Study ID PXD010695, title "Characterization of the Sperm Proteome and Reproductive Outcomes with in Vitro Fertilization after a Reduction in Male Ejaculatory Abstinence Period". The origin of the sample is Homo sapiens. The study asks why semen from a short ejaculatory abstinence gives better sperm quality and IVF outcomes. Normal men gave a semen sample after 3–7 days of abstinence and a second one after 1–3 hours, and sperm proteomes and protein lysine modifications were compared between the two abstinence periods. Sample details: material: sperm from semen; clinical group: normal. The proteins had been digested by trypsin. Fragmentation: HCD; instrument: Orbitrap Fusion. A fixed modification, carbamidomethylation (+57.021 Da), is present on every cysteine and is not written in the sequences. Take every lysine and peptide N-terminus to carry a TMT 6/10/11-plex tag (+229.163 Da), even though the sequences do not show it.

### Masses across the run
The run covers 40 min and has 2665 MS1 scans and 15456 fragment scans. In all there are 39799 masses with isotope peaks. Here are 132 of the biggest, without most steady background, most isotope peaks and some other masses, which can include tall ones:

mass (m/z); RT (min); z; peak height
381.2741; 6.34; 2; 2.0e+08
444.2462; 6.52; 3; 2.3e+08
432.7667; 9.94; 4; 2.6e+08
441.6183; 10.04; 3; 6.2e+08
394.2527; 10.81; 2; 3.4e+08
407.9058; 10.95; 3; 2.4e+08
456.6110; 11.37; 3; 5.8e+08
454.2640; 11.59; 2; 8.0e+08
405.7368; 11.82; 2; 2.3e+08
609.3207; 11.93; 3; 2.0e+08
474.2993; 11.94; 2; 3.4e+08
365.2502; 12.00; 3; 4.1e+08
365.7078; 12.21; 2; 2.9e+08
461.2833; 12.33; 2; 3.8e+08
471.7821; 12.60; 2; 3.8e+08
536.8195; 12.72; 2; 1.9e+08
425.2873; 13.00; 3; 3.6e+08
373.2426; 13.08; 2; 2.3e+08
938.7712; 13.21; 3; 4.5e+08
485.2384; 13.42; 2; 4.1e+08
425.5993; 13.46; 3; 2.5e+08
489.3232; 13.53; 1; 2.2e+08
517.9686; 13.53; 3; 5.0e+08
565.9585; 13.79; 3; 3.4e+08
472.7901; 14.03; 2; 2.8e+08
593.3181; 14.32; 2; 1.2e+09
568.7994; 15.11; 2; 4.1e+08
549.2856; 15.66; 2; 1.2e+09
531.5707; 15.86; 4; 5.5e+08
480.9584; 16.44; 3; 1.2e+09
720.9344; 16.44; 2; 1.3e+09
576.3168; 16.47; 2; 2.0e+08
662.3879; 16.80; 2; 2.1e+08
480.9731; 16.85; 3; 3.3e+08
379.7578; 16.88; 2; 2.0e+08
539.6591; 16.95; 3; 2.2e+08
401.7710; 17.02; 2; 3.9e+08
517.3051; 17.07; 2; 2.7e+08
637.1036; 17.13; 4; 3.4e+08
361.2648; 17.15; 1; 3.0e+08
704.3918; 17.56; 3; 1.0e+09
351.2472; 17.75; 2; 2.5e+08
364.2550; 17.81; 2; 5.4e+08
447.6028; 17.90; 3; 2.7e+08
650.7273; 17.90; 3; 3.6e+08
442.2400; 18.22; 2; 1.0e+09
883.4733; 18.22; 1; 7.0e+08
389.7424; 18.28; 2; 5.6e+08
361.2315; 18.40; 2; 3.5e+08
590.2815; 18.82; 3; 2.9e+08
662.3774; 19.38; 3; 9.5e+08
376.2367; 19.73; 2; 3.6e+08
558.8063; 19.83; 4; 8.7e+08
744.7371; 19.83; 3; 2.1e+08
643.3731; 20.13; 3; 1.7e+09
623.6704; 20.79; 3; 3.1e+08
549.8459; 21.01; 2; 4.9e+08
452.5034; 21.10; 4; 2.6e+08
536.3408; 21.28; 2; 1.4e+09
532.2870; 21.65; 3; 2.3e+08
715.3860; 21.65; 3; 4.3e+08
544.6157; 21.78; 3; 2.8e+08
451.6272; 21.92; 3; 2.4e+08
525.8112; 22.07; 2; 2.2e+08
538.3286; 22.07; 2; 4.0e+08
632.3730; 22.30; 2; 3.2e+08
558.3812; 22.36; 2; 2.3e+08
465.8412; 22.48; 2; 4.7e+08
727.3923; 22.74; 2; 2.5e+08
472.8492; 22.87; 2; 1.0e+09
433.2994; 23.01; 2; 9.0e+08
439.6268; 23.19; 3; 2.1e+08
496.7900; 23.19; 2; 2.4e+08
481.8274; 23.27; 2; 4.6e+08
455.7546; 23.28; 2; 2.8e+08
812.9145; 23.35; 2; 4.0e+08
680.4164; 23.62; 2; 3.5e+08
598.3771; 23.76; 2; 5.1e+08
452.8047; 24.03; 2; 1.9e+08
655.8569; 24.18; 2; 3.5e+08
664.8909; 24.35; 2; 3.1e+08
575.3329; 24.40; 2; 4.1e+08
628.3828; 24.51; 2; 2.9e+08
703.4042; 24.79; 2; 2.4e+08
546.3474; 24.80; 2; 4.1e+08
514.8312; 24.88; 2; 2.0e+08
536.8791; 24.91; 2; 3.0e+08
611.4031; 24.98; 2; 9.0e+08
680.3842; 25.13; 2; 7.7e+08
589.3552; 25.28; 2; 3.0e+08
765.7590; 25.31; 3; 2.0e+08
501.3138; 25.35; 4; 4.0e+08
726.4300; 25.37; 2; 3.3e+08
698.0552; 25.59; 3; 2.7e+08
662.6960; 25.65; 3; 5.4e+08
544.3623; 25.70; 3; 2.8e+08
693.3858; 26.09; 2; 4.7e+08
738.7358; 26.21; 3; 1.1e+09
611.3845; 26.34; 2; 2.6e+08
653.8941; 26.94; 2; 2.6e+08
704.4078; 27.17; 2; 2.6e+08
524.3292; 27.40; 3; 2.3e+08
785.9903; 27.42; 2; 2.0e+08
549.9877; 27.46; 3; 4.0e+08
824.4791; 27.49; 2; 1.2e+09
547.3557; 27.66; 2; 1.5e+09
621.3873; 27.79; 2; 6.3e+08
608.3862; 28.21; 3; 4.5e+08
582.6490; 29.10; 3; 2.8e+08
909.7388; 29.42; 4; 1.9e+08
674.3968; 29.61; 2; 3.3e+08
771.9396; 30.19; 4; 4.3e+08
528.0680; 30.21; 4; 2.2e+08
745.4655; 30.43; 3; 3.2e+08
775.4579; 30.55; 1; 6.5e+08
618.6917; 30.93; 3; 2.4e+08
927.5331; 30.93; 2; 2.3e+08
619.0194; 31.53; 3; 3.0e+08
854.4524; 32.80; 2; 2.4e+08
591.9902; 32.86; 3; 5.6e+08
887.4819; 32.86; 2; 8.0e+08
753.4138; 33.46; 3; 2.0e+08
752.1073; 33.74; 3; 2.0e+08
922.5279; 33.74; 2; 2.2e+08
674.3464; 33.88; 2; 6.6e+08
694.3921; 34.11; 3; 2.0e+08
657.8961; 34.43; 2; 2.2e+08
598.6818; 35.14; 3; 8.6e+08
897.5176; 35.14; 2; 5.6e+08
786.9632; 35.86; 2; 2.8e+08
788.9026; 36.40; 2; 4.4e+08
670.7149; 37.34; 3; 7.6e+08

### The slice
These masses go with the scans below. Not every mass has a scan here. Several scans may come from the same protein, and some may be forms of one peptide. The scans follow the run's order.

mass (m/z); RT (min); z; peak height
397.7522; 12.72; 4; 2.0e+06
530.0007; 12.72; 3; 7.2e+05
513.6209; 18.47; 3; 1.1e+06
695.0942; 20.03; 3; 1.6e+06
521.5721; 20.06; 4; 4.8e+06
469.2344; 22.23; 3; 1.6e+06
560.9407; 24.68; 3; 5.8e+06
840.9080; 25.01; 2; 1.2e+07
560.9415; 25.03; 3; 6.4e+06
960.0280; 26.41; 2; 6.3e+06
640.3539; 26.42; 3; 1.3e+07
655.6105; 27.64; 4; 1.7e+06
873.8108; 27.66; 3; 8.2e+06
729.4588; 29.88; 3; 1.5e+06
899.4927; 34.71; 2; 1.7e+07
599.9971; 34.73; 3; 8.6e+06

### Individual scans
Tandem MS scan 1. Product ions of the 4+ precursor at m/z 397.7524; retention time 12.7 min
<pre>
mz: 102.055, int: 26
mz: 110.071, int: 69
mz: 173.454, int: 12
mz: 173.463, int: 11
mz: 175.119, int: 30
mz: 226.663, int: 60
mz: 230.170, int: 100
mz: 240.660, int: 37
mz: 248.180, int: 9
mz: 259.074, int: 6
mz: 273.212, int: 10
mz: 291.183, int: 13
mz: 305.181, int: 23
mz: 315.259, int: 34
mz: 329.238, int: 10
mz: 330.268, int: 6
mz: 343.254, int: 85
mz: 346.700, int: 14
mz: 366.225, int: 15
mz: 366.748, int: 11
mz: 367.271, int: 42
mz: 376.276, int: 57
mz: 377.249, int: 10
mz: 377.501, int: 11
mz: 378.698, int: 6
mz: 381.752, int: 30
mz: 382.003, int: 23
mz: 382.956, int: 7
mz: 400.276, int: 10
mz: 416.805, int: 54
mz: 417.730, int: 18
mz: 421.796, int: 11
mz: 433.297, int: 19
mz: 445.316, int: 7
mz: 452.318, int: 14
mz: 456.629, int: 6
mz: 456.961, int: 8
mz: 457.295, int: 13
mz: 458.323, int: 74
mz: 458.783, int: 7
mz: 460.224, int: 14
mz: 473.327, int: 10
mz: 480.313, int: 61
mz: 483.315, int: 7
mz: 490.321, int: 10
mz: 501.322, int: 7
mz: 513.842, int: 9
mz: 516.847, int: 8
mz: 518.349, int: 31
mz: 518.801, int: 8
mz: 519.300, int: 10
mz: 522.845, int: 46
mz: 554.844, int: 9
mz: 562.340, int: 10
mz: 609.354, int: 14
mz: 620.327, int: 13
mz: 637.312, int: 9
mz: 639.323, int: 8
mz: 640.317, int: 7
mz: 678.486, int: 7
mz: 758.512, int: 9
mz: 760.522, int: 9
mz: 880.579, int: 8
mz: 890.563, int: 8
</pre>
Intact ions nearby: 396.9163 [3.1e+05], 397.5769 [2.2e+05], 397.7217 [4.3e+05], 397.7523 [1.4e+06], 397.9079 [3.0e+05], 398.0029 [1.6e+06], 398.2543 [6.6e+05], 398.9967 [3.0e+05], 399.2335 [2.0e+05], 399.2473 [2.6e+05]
Sequence: IHEM[Oxidation]VKK
ID confidence: 0.99
Next best: none found
What each peak is:
y1 376.276
y2^2+ 367.271
y3^2+ 416.805
y4^2+ 490.321
y5^2+ 554.844
b1 343.254
b2 480.313
b2^2+ 240.660
b3 609.354
b3^2+ 305.181
b4^2+ 378.698
y4-CH4SO^2+ 458.323
y5-CH4SO^2+ 522.845
a1 315.259
a2 452.318
precursor-CH4SO^4+ 381.752
immonium E 102.055
immonium H 110.071
cleaved tag 230.170
precursor-CH4SO^4+ isotope 382.003

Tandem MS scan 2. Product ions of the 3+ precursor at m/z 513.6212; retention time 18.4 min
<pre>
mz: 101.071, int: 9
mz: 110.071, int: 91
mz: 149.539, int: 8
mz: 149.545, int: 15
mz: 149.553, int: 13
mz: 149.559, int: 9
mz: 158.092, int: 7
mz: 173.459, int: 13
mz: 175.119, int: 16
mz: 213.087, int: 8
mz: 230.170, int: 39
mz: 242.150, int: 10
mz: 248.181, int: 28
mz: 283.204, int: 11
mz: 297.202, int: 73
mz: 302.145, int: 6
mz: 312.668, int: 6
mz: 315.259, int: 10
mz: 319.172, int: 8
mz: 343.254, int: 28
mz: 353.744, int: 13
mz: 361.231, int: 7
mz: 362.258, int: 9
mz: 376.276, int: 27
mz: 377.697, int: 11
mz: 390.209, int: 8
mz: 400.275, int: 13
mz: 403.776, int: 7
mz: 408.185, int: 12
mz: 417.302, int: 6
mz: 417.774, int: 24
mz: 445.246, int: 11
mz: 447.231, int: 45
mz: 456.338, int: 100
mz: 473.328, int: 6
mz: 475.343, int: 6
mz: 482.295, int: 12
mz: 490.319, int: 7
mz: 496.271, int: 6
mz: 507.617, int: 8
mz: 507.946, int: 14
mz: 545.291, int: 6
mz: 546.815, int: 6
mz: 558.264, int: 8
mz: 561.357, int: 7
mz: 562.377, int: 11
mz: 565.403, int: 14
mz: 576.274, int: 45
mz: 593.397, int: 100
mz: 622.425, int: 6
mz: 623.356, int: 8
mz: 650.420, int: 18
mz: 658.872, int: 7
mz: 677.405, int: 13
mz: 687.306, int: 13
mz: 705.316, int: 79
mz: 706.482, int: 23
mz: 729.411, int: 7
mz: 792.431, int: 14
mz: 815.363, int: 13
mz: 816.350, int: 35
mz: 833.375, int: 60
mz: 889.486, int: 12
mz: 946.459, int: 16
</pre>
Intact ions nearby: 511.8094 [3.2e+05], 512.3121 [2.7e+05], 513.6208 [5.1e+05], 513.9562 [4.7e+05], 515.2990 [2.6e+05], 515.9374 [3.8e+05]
Sequence: IIHLQEEGASGR
ID confidence: 0.99
Next best: none found
What each peak is:
y1 175.119
y3 319.172
y4 390.209
y5 447.231
y6 576.274
y7 705.316
y8 833.375
y9 946.459
b1 343.254
b2 456.338
b3 593.397
b3^2+ 297.202
b4 706.482
b4^2+ 353.744
b5^2+ 417.774
b6^2+ 482.295
b7^2+ 546.815
y1-NH3 158.092
y3-NH3 302.145
y6-H2O 558.264
y7-H2O 687.306
y8-H2O 815.363
y8-NH3 816.350
y8-H2O^2+ 408.185
a1 315.259
a3 565.403
precursor-H2O^3+ 507.617
precursor-NH3^3+ 507.946
internal LQ 242.150
immonium Q 101.071
immonium H 110.071
cleaved tag 230.170
Likely co-fragmented peptide: GLIHPDDSVK/3 at m/z 513.64, with y1 376.276, b2 400.275, y2 475.343, y3 562.377, b4 650.420, y4 677.405, y5 792.431, y6 889.486

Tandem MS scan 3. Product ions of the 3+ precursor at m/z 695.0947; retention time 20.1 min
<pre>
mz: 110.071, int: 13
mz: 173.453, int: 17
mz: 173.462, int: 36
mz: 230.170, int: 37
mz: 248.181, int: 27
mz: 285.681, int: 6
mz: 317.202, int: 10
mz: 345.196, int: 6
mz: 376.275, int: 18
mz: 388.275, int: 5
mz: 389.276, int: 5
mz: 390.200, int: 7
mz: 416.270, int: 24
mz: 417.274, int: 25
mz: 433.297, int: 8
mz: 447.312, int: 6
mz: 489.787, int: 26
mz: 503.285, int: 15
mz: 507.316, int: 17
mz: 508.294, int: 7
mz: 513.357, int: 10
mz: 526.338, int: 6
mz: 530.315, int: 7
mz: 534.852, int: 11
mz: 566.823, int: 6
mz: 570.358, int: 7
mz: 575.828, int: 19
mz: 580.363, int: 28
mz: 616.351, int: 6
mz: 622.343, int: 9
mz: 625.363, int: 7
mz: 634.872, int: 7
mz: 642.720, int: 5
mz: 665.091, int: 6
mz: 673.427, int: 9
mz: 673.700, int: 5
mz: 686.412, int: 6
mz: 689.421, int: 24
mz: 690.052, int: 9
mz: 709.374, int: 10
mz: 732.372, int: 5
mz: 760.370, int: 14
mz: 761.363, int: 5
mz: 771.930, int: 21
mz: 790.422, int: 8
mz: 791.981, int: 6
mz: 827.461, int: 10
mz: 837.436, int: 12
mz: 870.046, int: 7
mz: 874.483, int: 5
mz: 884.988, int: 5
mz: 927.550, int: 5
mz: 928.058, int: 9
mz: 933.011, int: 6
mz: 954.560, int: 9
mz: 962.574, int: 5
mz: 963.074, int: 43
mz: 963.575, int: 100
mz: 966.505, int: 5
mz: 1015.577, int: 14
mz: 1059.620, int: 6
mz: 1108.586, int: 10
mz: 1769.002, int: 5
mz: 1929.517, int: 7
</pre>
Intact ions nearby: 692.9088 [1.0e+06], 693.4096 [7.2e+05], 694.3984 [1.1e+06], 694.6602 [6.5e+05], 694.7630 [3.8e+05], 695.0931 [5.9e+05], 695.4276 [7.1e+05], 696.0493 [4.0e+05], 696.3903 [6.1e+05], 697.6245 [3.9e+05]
Sequence: DKLPRPPCVSVK
ID confidence: 0.90
Next best: none found
What each peak is:
y1 376.275
y7 1015.577
y7^2+ 508.294
y9^2+ 634.872
y11^2+ 870.046
y11^3+ 580.363
b1 345.196
b5^2+ 534.852
b5-NH3^2+ 526.338
a1 317.202
precursor-NH3^3+ 689.421
cleaved tag 230.170
Likely co-fragmented peptide: KFEDATVQSDMK/3 at m/z 696.05, with y2 507.316, y3 622.343, y4 709.374, y5 837.436, y8 1108.586

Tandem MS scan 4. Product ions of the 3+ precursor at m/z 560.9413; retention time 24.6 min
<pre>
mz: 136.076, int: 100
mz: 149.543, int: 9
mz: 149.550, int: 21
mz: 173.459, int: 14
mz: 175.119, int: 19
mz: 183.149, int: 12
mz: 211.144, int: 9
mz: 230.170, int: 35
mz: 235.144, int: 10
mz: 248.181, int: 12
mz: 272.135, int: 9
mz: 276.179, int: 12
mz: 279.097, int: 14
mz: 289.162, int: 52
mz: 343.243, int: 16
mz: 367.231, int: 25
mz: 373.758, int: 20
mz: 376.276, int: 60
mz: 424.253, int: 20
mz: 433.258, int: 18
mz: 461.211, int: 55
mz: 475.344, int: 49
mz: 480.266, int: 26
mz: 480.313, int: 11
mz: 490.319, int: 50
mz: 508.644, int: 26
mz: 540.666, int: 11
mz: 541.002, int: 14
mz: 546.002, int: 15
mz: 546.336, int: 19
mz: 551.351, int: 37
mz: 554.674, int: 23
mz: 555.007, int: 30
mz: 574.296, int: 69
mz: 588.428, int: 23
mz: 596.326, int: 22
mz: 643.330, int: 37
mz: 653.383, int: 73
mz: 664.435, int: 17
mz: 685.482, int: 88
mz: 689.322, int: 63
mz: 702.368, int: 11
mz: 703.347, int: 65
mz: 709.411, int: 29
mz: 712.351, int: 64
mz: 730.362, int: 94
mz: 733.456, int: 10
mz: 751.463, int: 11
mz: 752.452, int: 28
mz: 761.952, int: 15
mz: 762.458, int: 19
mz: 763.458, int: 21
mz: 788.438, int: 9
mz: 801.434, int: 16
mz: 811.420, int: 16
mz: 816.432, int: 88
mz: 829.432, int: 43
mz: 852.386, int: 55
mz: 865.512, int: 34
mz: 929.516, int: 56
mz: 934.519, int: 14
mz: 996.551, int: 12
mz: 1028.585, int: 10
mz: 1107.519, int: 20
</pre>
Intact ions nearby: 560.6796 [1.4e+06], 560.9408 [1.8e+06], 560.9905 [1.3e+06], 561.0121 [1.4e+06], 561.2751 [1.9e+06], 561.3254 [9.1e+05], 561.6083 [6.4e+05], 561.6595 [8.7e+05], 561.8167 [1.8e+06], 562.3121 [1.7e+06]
Sequence: SYYSVYDLGN[Deamidated]NR
ID confidence: 0.98
Next best: none found
What each peak is:
y1 175.119
y2 289.162
y4 461.211
y5 574.296
y6 689.322
y7 852.386
b2 480.266
b3 643.330
b4 730.362
b5 829.432
b7 1107.519
y2-NH3 272.135
b4-H2O 712.351
b5-H2O 811.420
a4 702.368
a5 801.434
immonium Y 136.076
cleaved tag 230.170

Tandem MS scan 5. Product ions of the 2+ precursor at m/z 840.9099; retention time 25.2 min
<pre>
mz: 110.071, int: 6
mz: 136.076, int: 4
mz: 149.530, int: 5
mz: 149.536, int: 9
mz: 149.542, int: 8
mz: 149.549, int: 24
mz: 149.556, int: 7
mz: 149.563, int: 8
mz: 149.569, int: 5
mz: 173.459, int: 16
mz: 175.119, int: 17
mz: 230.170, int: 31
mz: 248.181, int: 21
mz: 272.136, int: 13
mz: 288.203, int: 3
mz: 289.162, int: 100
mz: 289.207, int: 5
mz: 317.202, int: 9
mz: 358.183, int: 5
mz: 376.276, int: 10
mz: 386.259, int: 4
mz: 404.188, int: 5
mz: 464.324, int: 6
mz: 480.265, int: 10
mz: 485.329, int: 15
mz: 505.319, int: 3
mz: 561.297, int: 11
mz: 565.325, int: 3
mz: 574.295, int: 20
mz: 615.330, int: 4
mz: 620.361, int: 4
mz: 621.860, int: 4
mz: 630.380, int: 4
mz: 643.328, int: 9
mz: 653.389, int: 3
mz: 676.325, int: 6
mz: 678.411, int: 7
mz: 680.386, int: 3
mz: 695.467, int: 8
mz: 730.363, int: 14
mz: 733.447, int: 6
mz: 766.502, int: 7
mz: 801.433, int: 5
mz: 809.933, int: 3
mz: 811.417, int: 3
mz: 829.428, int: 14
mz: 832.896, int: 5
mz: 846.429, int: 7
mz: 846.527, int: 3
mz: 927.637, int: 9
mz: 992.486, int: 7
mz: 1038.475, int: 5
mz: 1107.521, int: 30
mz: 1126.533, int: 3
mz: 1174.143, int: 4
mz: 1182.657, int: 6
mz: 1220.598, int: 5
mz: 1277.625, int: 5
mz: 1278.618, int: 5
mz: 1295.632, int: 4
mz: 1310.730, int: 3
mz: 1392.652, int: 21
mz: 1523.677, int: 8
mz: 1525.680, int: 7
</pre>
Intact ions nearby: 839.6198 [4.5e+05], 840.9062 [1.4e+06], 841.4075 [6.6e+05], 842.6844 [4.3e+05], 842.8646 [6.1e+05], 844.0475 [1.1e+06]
The same neutral mass as scan 4, in a different charge state. Recurring here: scan 4's b2, b3, b4, b5, b7, y1, y2 and y5.
Sequence: SYYSVYDLGN[Deamidated]NR
ID confidence: 0.99
Next best: none found
What each peak is:
y1 175.119
y2 289.162
y3 404.188
y5 574.295
y9 1038.475
b1 317.202
b2 480.265
b3 643.328
b4 730.363
b5 829.428
b6 992.486
b7 1107.521
b8 1220.598
b9 1277.625
b10 1392.652
y2-NH3 272.136
b5-H2O 811.417
a1 289.207
a3 615.330
a5 801.433
immonium Y 136.076
cleaved tag 230.170
b9 isotope 1278.618

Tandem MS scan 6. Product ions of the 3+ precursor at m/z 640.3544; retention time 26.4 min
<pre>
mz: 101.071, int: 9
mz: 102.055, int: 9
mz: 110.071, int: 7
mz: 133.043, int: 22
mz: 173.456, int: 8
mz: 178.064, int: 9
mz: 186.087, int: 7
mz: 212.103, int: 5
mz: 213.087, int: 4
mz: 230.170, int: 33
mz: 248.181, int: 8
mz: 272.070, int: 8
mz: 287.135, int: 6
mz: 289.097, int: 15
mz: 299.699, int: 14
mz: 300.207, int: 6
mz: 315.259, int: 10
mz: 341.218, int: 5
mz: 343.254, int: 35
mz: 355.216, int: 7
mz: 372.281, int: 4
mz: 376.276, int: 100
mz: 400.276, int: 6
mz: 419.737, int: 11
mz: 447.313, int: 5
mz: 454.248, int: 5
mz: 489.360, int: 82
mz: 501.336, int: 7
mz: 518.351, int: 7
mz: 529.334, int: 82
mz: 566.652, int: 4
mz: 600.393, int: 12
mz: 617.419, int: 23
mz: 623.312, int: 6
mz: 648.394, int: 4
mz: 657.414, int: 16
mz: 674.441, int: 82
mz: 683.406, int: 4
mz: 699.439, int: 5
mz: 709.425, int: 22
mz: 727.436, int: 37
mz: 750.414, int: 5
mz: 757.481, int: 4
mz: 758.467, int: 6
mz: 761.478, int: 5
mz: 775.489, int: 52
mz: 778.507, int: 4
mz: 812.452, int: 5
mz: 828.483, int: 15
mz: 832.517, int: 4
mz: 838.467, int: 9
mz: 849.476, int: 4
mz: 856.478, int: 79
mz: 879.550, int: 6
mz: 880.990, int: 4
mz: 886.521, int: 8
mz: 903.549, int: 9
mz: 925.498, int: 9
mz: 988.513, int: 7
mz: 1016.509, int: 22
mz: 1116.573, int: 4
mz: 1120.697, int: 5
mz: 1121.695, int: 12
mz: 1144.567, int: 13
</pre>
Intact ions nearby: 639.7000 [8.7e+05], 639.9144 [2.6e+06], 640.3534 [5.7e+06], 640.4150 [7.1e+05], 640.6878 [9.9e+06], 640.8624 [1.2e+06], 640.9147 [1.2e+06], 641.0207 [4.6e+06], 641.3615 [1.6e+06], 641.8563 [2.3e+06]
Sequence: IWPTECQTGQLK
ID confidence: 0.99
Next best: none found
What each peak is:
y1 376.276
y2 489.360
y3 617.419
y4 674.441
y5 775.489
y6 903.549
b1 343.254
b2 529.334
b4 727.436
b5 856.478
b6 1016.509
b7 1144.567
y3-NH3 600.393
y4-NH3 657.414
y5-H2O 757.481
y5-NH3 758.467
y6-NH3 886.521
b4-H2O 709.425
b5-H2O 838.467
a1 315.259
a2 501.336
a4 699.439
a5 828.483
a6 988.513
a7 1116.573
internal GQ 186.087
internal QTG 287.135
internal CQ 289.097
immonium Q 101.071
immonium E 102.055
immonium C(cam) 133.043
cleaved tag 230.170

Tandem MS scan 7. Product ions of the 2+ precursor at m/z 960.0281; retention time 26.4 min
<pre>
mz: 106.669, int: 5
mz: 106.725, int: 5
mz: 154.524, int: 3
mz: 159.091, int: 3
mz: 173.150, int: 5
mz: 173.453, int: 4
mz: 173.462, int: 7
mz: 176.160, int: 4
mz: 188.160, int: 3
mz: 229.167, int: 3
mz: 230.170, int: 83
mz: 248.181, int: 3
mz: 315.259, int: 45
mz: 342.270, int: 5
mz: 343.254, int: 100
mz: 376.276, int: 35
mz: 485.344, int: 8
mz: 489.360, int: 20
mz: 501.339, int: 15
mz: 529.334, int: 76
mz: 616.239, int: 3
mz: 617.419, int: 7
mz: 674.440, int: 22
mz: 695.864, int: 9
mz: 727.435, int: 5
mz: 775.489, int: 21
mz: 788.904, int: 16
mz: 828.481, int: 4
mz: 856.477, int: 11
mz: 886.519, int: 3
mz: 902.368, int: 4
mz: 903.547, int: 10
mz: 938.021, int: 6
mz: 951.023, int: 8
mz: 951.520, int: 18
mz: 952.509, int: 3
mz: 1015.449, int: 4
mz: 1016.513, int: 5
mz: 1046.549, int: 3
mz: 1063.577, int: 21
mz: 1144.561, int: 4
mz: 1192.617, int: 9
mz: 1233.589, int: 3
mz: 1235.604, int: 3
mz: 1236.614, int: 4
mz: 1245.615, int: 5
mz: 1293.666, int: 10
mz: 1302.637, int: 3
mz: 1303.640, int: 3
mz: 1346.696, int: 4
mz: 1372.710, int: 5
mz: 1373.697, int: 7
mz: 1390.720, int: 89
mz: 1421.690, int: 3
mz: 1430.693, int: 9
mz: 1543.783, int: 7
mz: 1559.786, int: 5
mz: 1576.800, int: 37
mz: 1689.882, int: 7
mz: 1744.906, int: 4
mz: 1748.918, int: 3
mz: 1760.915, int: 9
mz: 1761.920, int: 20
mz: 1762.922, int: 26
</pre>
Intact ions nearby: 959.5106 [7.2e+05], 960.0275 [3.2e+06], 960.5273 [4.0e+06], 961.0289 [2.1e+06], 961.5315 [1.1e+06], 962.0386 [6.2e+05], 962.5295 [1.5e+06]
The same neutral mass as scan 6, in a different charge state and at about the same time. Recurring here: scan 6's b6, b7, y1, y2, y3, y4, y5 and y6.
Sequence: IWPTECQTGQLK
ID confidence: 0.99
Next best: none found
What each peak is:
y1 376.276
y2 489.360
y3 617.419
y4 674.440
y5 775.489
y6 903.547
y7 1063.577
y8 1192.617
y9 1293.666
y10 1390.720
y10^2+ 695.864
y11 1576.800
y11^2+ 788.904
b1 343.254
b2 529.334
b4 727.435
b5 856.477
b6 1016.513
b7 1144.561
b8 1245.615
b9 1302.637
b10 1430.693
b11 1543.783
y6-NH3 886.519
y7-NH3 1046.549
y10-H2O 1372.710
y10-NH3 1373.697
y11-NH3 1559.786
a1 315.259
a2 501.339
a5 828.481
precursor-H2O^2+ 951.023
precursor-NH3^2+ 951.520
internal PTECQ 616.239
immonium W 159.091
cleaved tag 230.170
b9 isotope 1303.640

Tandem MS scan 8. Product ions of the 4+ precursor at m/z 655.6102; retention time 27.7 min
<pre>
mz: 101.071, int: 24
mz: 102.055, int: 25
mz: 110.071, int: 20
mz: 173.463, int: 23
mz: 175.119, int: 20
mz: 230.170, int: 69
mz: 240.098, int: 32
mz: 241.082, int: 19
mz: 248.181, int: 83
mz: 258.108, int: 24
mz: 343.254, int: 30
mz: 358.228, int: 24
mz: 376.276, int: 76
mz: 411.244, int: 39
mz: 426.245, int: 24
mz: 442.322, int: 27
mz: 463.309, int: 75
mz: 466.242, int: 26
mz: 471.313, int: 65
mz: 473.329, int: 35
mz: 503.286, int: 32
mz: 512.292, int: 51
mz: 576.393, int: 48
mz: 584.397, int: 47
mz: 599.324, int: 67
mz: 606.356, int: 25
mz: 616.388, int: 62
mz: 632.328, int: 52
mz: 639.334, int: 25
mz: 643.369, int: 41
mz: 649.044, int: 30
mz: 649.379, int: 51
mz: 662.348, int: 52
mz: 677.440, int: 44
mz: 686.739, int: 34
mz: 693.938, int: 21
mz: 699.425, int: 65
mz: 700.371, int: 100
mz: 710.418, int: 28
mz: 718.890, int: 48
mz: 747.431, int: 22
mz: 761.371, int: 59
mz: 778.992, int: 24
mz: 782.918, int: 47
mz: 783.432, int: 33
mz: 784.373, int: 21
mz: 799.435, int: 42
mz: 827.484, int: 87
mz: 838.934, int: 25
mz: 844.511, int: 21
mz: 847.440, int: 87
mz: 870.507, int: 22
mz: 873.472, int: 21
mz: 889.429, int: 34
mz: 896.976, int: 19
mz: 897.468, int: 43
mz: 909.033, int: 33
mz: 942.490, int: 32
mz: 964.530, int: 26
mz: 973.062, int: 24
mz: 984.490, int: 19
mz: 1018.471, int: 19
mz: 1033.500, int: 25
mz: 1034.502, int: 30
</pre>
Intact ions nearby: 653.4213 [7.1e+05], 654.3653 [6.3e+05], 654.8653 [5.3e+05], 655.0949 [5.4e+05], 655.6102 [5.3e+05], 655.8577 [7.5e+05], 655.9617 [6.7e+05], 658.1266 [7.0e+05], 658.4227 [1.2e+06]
Sequence: QLLDQVEQIQKEQDYQR
ID confidence: 0.99
Next best: none found
What each peak is:
y1 175.119
y3 466.242
y8^2+ 662.348
y9^2+ 718.890
y10^2+ 782.918
y11^2+ 847.440
y12^2+ 896.976
b1 358.228
b2 471.313
b3 584.397
b4 699.425
b5 827.484
y11-NH3^2+ 838.934
immonium Q 101.071
immonium E 102.055
cleaved tag 230.170

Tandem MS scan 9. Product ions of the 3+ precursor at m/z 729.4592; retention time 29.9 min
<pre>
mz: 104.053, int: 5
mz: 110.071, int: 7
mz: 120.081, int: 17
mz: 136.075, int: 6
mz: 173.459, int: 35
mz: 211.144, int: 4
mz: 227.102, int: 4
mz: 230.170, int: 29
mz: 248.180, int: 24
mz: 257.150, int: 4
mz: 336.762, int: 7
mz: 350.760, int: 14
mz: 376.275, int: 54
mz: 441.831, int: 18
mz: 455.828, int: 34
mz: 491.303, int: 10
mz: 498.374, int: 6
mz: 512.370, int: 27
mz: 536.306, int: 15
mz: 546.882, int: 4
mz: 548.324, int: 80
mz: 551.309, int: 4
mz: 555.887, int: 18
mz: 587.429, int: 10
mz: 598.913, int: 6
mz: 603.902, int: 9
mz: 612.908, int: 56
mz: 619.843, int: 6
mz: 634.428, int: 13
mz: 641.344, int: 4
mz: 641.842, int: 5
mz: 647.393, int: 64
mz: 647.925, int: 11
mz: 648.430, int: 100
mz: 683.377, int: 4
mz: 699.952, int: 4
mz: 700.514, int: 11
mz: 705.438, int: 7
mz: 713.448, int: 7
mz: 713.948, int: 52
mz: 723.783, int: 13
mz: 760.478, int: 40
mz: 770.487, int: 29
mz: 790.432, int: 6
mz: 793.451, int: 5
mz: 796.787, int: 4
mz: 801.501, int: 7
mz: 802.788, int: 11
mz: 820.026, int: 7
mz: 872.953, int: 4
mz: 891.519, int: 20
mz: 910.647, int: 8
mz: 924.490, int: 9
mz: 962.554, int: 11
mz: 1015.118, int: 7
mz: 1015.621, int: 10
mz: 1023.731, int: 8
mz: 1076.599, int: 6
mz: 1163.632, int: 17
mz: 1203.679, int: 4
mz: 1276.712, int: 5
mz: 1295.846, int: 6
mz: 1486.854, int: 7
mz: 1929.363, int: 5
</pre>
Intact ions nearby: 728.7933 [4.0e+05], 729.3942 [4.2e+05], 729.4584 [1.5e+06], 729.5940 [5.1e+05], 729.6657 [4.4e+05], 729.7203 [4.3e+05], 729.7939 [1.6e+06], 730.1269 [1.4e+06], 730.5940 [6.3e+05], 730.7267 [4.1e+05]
Sequence: KIPIISNAMLVGDK
ID confidence: 0.99
Next best: none found
What each peak is:
y1 376.275
y2 491.303
y3 548.324
y4 647.393
y5 760.478
y6 891.519
y7 962.554
y8 1076.599
y9 1163.632
y10 1276.712
y12 1486.854
b1 587.429
b2 700.514
b2^2+ 350.760
b4 910.647
b4^2+ 455.828
b5 1023.731
b5^2+ 512.370
b6^2+ 555.887
b7^2+ 612.908
b8 1295.846
b8^2+ 648.430
b9^2+ 713.948
b10^2+ 770.487
b11^2+ 820.026
b6-H2O^2+ 546.882
b7-H2O^2+ 603.902
b9-NH3^2+ 705.438
precursor-NH3^3+ 723.783
internal IP 211.144
immonium M 104.053
cleaved tag 230.170

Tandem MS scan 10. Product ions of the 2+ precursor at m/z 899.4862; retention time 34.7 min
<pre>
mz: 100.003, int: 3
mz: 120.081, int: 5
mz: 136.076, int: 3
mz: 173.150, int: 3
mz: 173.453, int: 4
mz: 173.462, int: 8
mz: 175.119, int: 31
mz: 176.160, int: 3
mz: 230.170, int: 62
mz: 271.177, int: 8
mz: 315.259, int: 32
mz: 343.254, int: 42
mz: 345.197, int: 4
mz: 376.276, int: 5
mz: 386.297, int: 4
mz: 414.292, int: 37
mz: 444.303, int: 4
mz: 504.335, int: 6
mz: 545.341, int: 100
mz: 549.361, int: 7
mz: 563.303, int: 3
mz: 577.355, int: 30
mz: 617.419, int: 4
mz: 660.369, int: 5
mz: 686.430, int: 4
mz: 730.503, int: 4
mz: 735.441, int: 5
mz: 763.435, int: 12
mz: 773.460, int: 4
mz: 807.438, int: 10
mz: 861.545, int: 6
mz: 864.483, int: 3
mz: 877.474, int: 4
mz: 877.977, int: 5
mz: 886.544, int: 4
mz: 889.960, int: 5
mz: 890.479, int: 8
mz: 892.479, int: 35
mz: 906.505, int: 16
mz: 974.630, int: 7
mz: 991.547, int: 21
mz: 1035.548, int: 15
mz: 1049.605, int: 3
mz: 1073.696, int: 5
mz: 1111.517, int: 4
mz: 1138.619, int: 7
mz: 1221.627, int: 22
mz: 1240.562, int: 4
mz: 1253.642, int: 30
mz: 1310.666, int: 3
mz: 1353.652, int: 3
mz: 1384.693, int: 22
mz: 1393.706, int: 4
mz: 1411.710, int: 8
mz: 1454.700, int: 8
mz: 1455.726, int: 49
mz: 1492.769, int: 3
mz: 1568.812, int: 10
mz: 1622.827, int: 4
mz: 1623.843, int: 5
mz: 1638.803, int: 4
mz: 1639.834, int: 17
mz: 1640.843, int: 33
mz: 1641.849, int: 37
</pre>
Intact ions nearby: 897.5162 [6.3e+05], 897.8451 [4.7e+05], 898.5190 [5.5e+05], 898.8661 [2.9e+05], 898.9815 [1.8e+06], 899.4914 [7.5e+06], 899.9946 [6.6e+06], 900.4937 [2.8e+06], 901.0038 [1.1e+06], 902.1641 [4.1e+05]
Sequence: IAYWEVFDGTVIR
ID confidence: 0.90
Next best: none found
What each peak is:
y1 175.119
y5 545.341
y6 660.369
y7 807.438
y8 906.505
y9 1035.548
y10 1221.627
y11 1384.693
y12 1455.726
b1 343.254
b2 414.292
b3 577.355
b4 763.435
b5 892.479
b6 991.547
b7 1138.619
b8 1253.642
b9 1310.666
b10 1411.710
y2-NH3 271.177
b10-H2O 1393.706
b11-H2O 1492.769
a1 315.259
a2 386.297
a3 549.361
a4 735.441
a5 864.483
precursor-H2O^2+ 890.479
immonium F 120.081
immonium Y 136.076
cleaved tag 230.170
Likely co-fragmented peptide: LTLESLYQAVCDR/2 at m/z 898.97, with b2 444.303, b4 686.430, b5 773.460, b6 886.544, b7 1049.605, y9 1111.517, y10 1240.562, y11 1353.652, y12 1454.700, b12 1622.827

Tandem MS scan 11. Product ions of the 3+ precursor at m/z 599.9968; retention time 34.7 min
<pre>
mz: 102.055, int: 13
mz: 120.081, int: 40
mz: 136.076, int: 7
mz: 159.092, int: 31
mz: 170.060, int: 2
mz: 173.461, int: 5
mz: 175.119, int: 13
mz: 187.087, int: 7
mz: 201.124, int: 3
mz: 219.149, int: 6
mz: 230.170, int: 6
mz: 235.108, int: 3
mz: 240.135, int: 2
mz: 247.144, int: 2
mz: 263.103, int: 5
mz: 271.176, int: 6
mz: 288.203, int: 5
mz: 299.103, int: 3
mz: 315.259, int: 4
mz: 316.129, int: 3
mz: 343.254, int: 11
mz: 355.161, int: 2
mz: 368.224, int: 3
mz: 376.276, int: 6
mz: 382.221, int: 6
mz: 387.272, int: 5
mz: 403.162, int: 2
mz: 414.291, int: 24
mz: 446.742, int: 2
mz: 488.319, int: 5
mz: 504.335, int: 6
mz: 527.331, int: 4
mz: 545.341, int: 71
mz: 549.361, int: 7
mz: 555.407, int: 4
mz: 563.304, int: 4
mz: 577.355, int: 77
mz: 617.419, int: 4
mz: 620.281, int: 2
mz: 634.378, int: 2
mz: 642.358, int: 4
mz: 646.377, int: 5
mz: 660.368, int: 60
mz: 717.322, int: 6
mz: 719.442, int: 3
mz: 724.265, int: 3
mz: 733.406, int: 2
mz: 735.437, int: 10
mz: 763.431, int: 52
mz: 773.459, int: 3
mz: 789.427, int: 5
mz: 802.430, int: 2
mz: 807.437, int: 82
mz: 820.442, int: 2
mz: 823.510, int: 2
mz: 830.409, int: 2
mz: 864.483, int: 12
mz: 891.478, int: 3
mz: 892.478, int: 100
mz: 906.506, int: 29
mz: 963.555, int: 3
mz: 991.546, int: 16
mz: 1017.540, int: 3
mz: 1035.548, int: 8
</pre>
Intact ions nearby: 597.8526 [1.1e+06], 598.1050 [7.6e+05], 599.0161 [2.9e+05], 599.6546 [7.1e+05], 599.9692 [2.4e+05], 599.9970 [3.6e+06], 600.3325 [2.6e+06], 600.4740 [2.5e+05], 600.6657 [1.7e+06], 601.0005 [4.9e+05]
The same neutral mass as scan 10, in a different charge state and at about the same time. Shared peaks include that scan's b5, b6, y1, y5, y6, y7, y8 and y9.
Sequence: IAYWEVFDGTVIR
ID confidence: 0.99
Next best: none found
What each peak is:
y1 175.119
y2 288.203
y3 387.272
y4 488.319
y5 545.341
y6 660.368
y7 807.437
y8 906.506
y9 1035.548
b1 343.254
b2 414.291
b3 577.355
b4 763.431
b5 892.478
b6 991.546
y2-NH3 271.176
y5-H2O 527.331
y6-H2O 642.358
y7-H2O 789.427
y9-H2O 1017.540
a1 315.259
a3 549.361
a4 735.437
a5 864.483
a6 963.555
internal TV 201.124
internal VF-CO 219.149
internal AY 235.108
internal VF 247.144
internal FD 263.103
internal WE 316.129
immonium E 102.055
immonium F 120.081
immonium Y 136.076
immonium W 159.092
cleaved tag 230.170

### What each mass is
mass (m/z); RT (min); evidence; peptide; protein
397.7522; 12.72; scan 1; IHEM[Oxidation]VKK; ACSBG2
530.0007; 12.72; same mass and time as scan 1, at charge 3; IHEM[Oxidation]VKK; ACSBG2
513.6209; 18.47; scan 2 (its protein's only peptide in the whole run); IIHLQEEGASGR; DAGLB (rests on one peptide)
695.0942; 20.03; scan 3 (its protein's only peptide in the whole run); DKLPRPPCVSVK; SARG (rests on one peptide)
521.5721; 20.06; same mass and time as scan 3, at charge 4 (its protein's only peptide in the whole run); DKLPRPPCVSVK; SARG (rests on one peptide)
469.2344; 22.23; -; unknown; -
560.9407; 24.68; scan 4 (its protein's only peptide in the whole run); SYYSVYDLGN[Deamidated]NR; PGC (rests on one peptide)
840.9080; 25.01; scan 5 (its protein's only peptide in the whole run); SYYSVYDLGN[Deamidated]NR; PGC (rests on one peptide)
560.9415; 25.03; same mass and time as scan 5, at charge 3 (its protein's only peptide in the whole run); SYYSVYDLGN[Deamidated]NR; PGC (rests on one peptide)
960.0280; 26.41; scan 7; IWPTECQTGQLK; CFAP52
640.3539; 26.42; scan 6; IWPTECQTGQLK; CFAP52
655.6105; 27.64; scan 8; QLLDQVEQIQKEQDYQR; TMED4
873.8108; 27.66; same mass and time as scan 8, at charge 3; QLLDQVEQIQKEQDYQR; TMED4
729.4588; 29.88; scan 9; KIPIISNAMLVGDK; ACSBG2
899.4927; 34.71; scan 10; IAYWEVFDGTVIR; CFAP52
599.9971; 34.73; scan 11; IAYWEVFDGTVIR; CFAP52

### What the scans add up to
- Scans 1 and 9: 2 peptides of Long-chain-fatty-acid--CoA ligase ACSBG2 (ACSBG2, Q5FVE4). These scans cover residues 327-333 and 536-549 of its 666 residues.
- Scans 6, 7, 10 and 11: 2 peptides of Cilia- and flagella-associated protein 52 (CFAP52, Q8N1V2). These scans cover residues 194-205 and 526-538 of its 620 residues.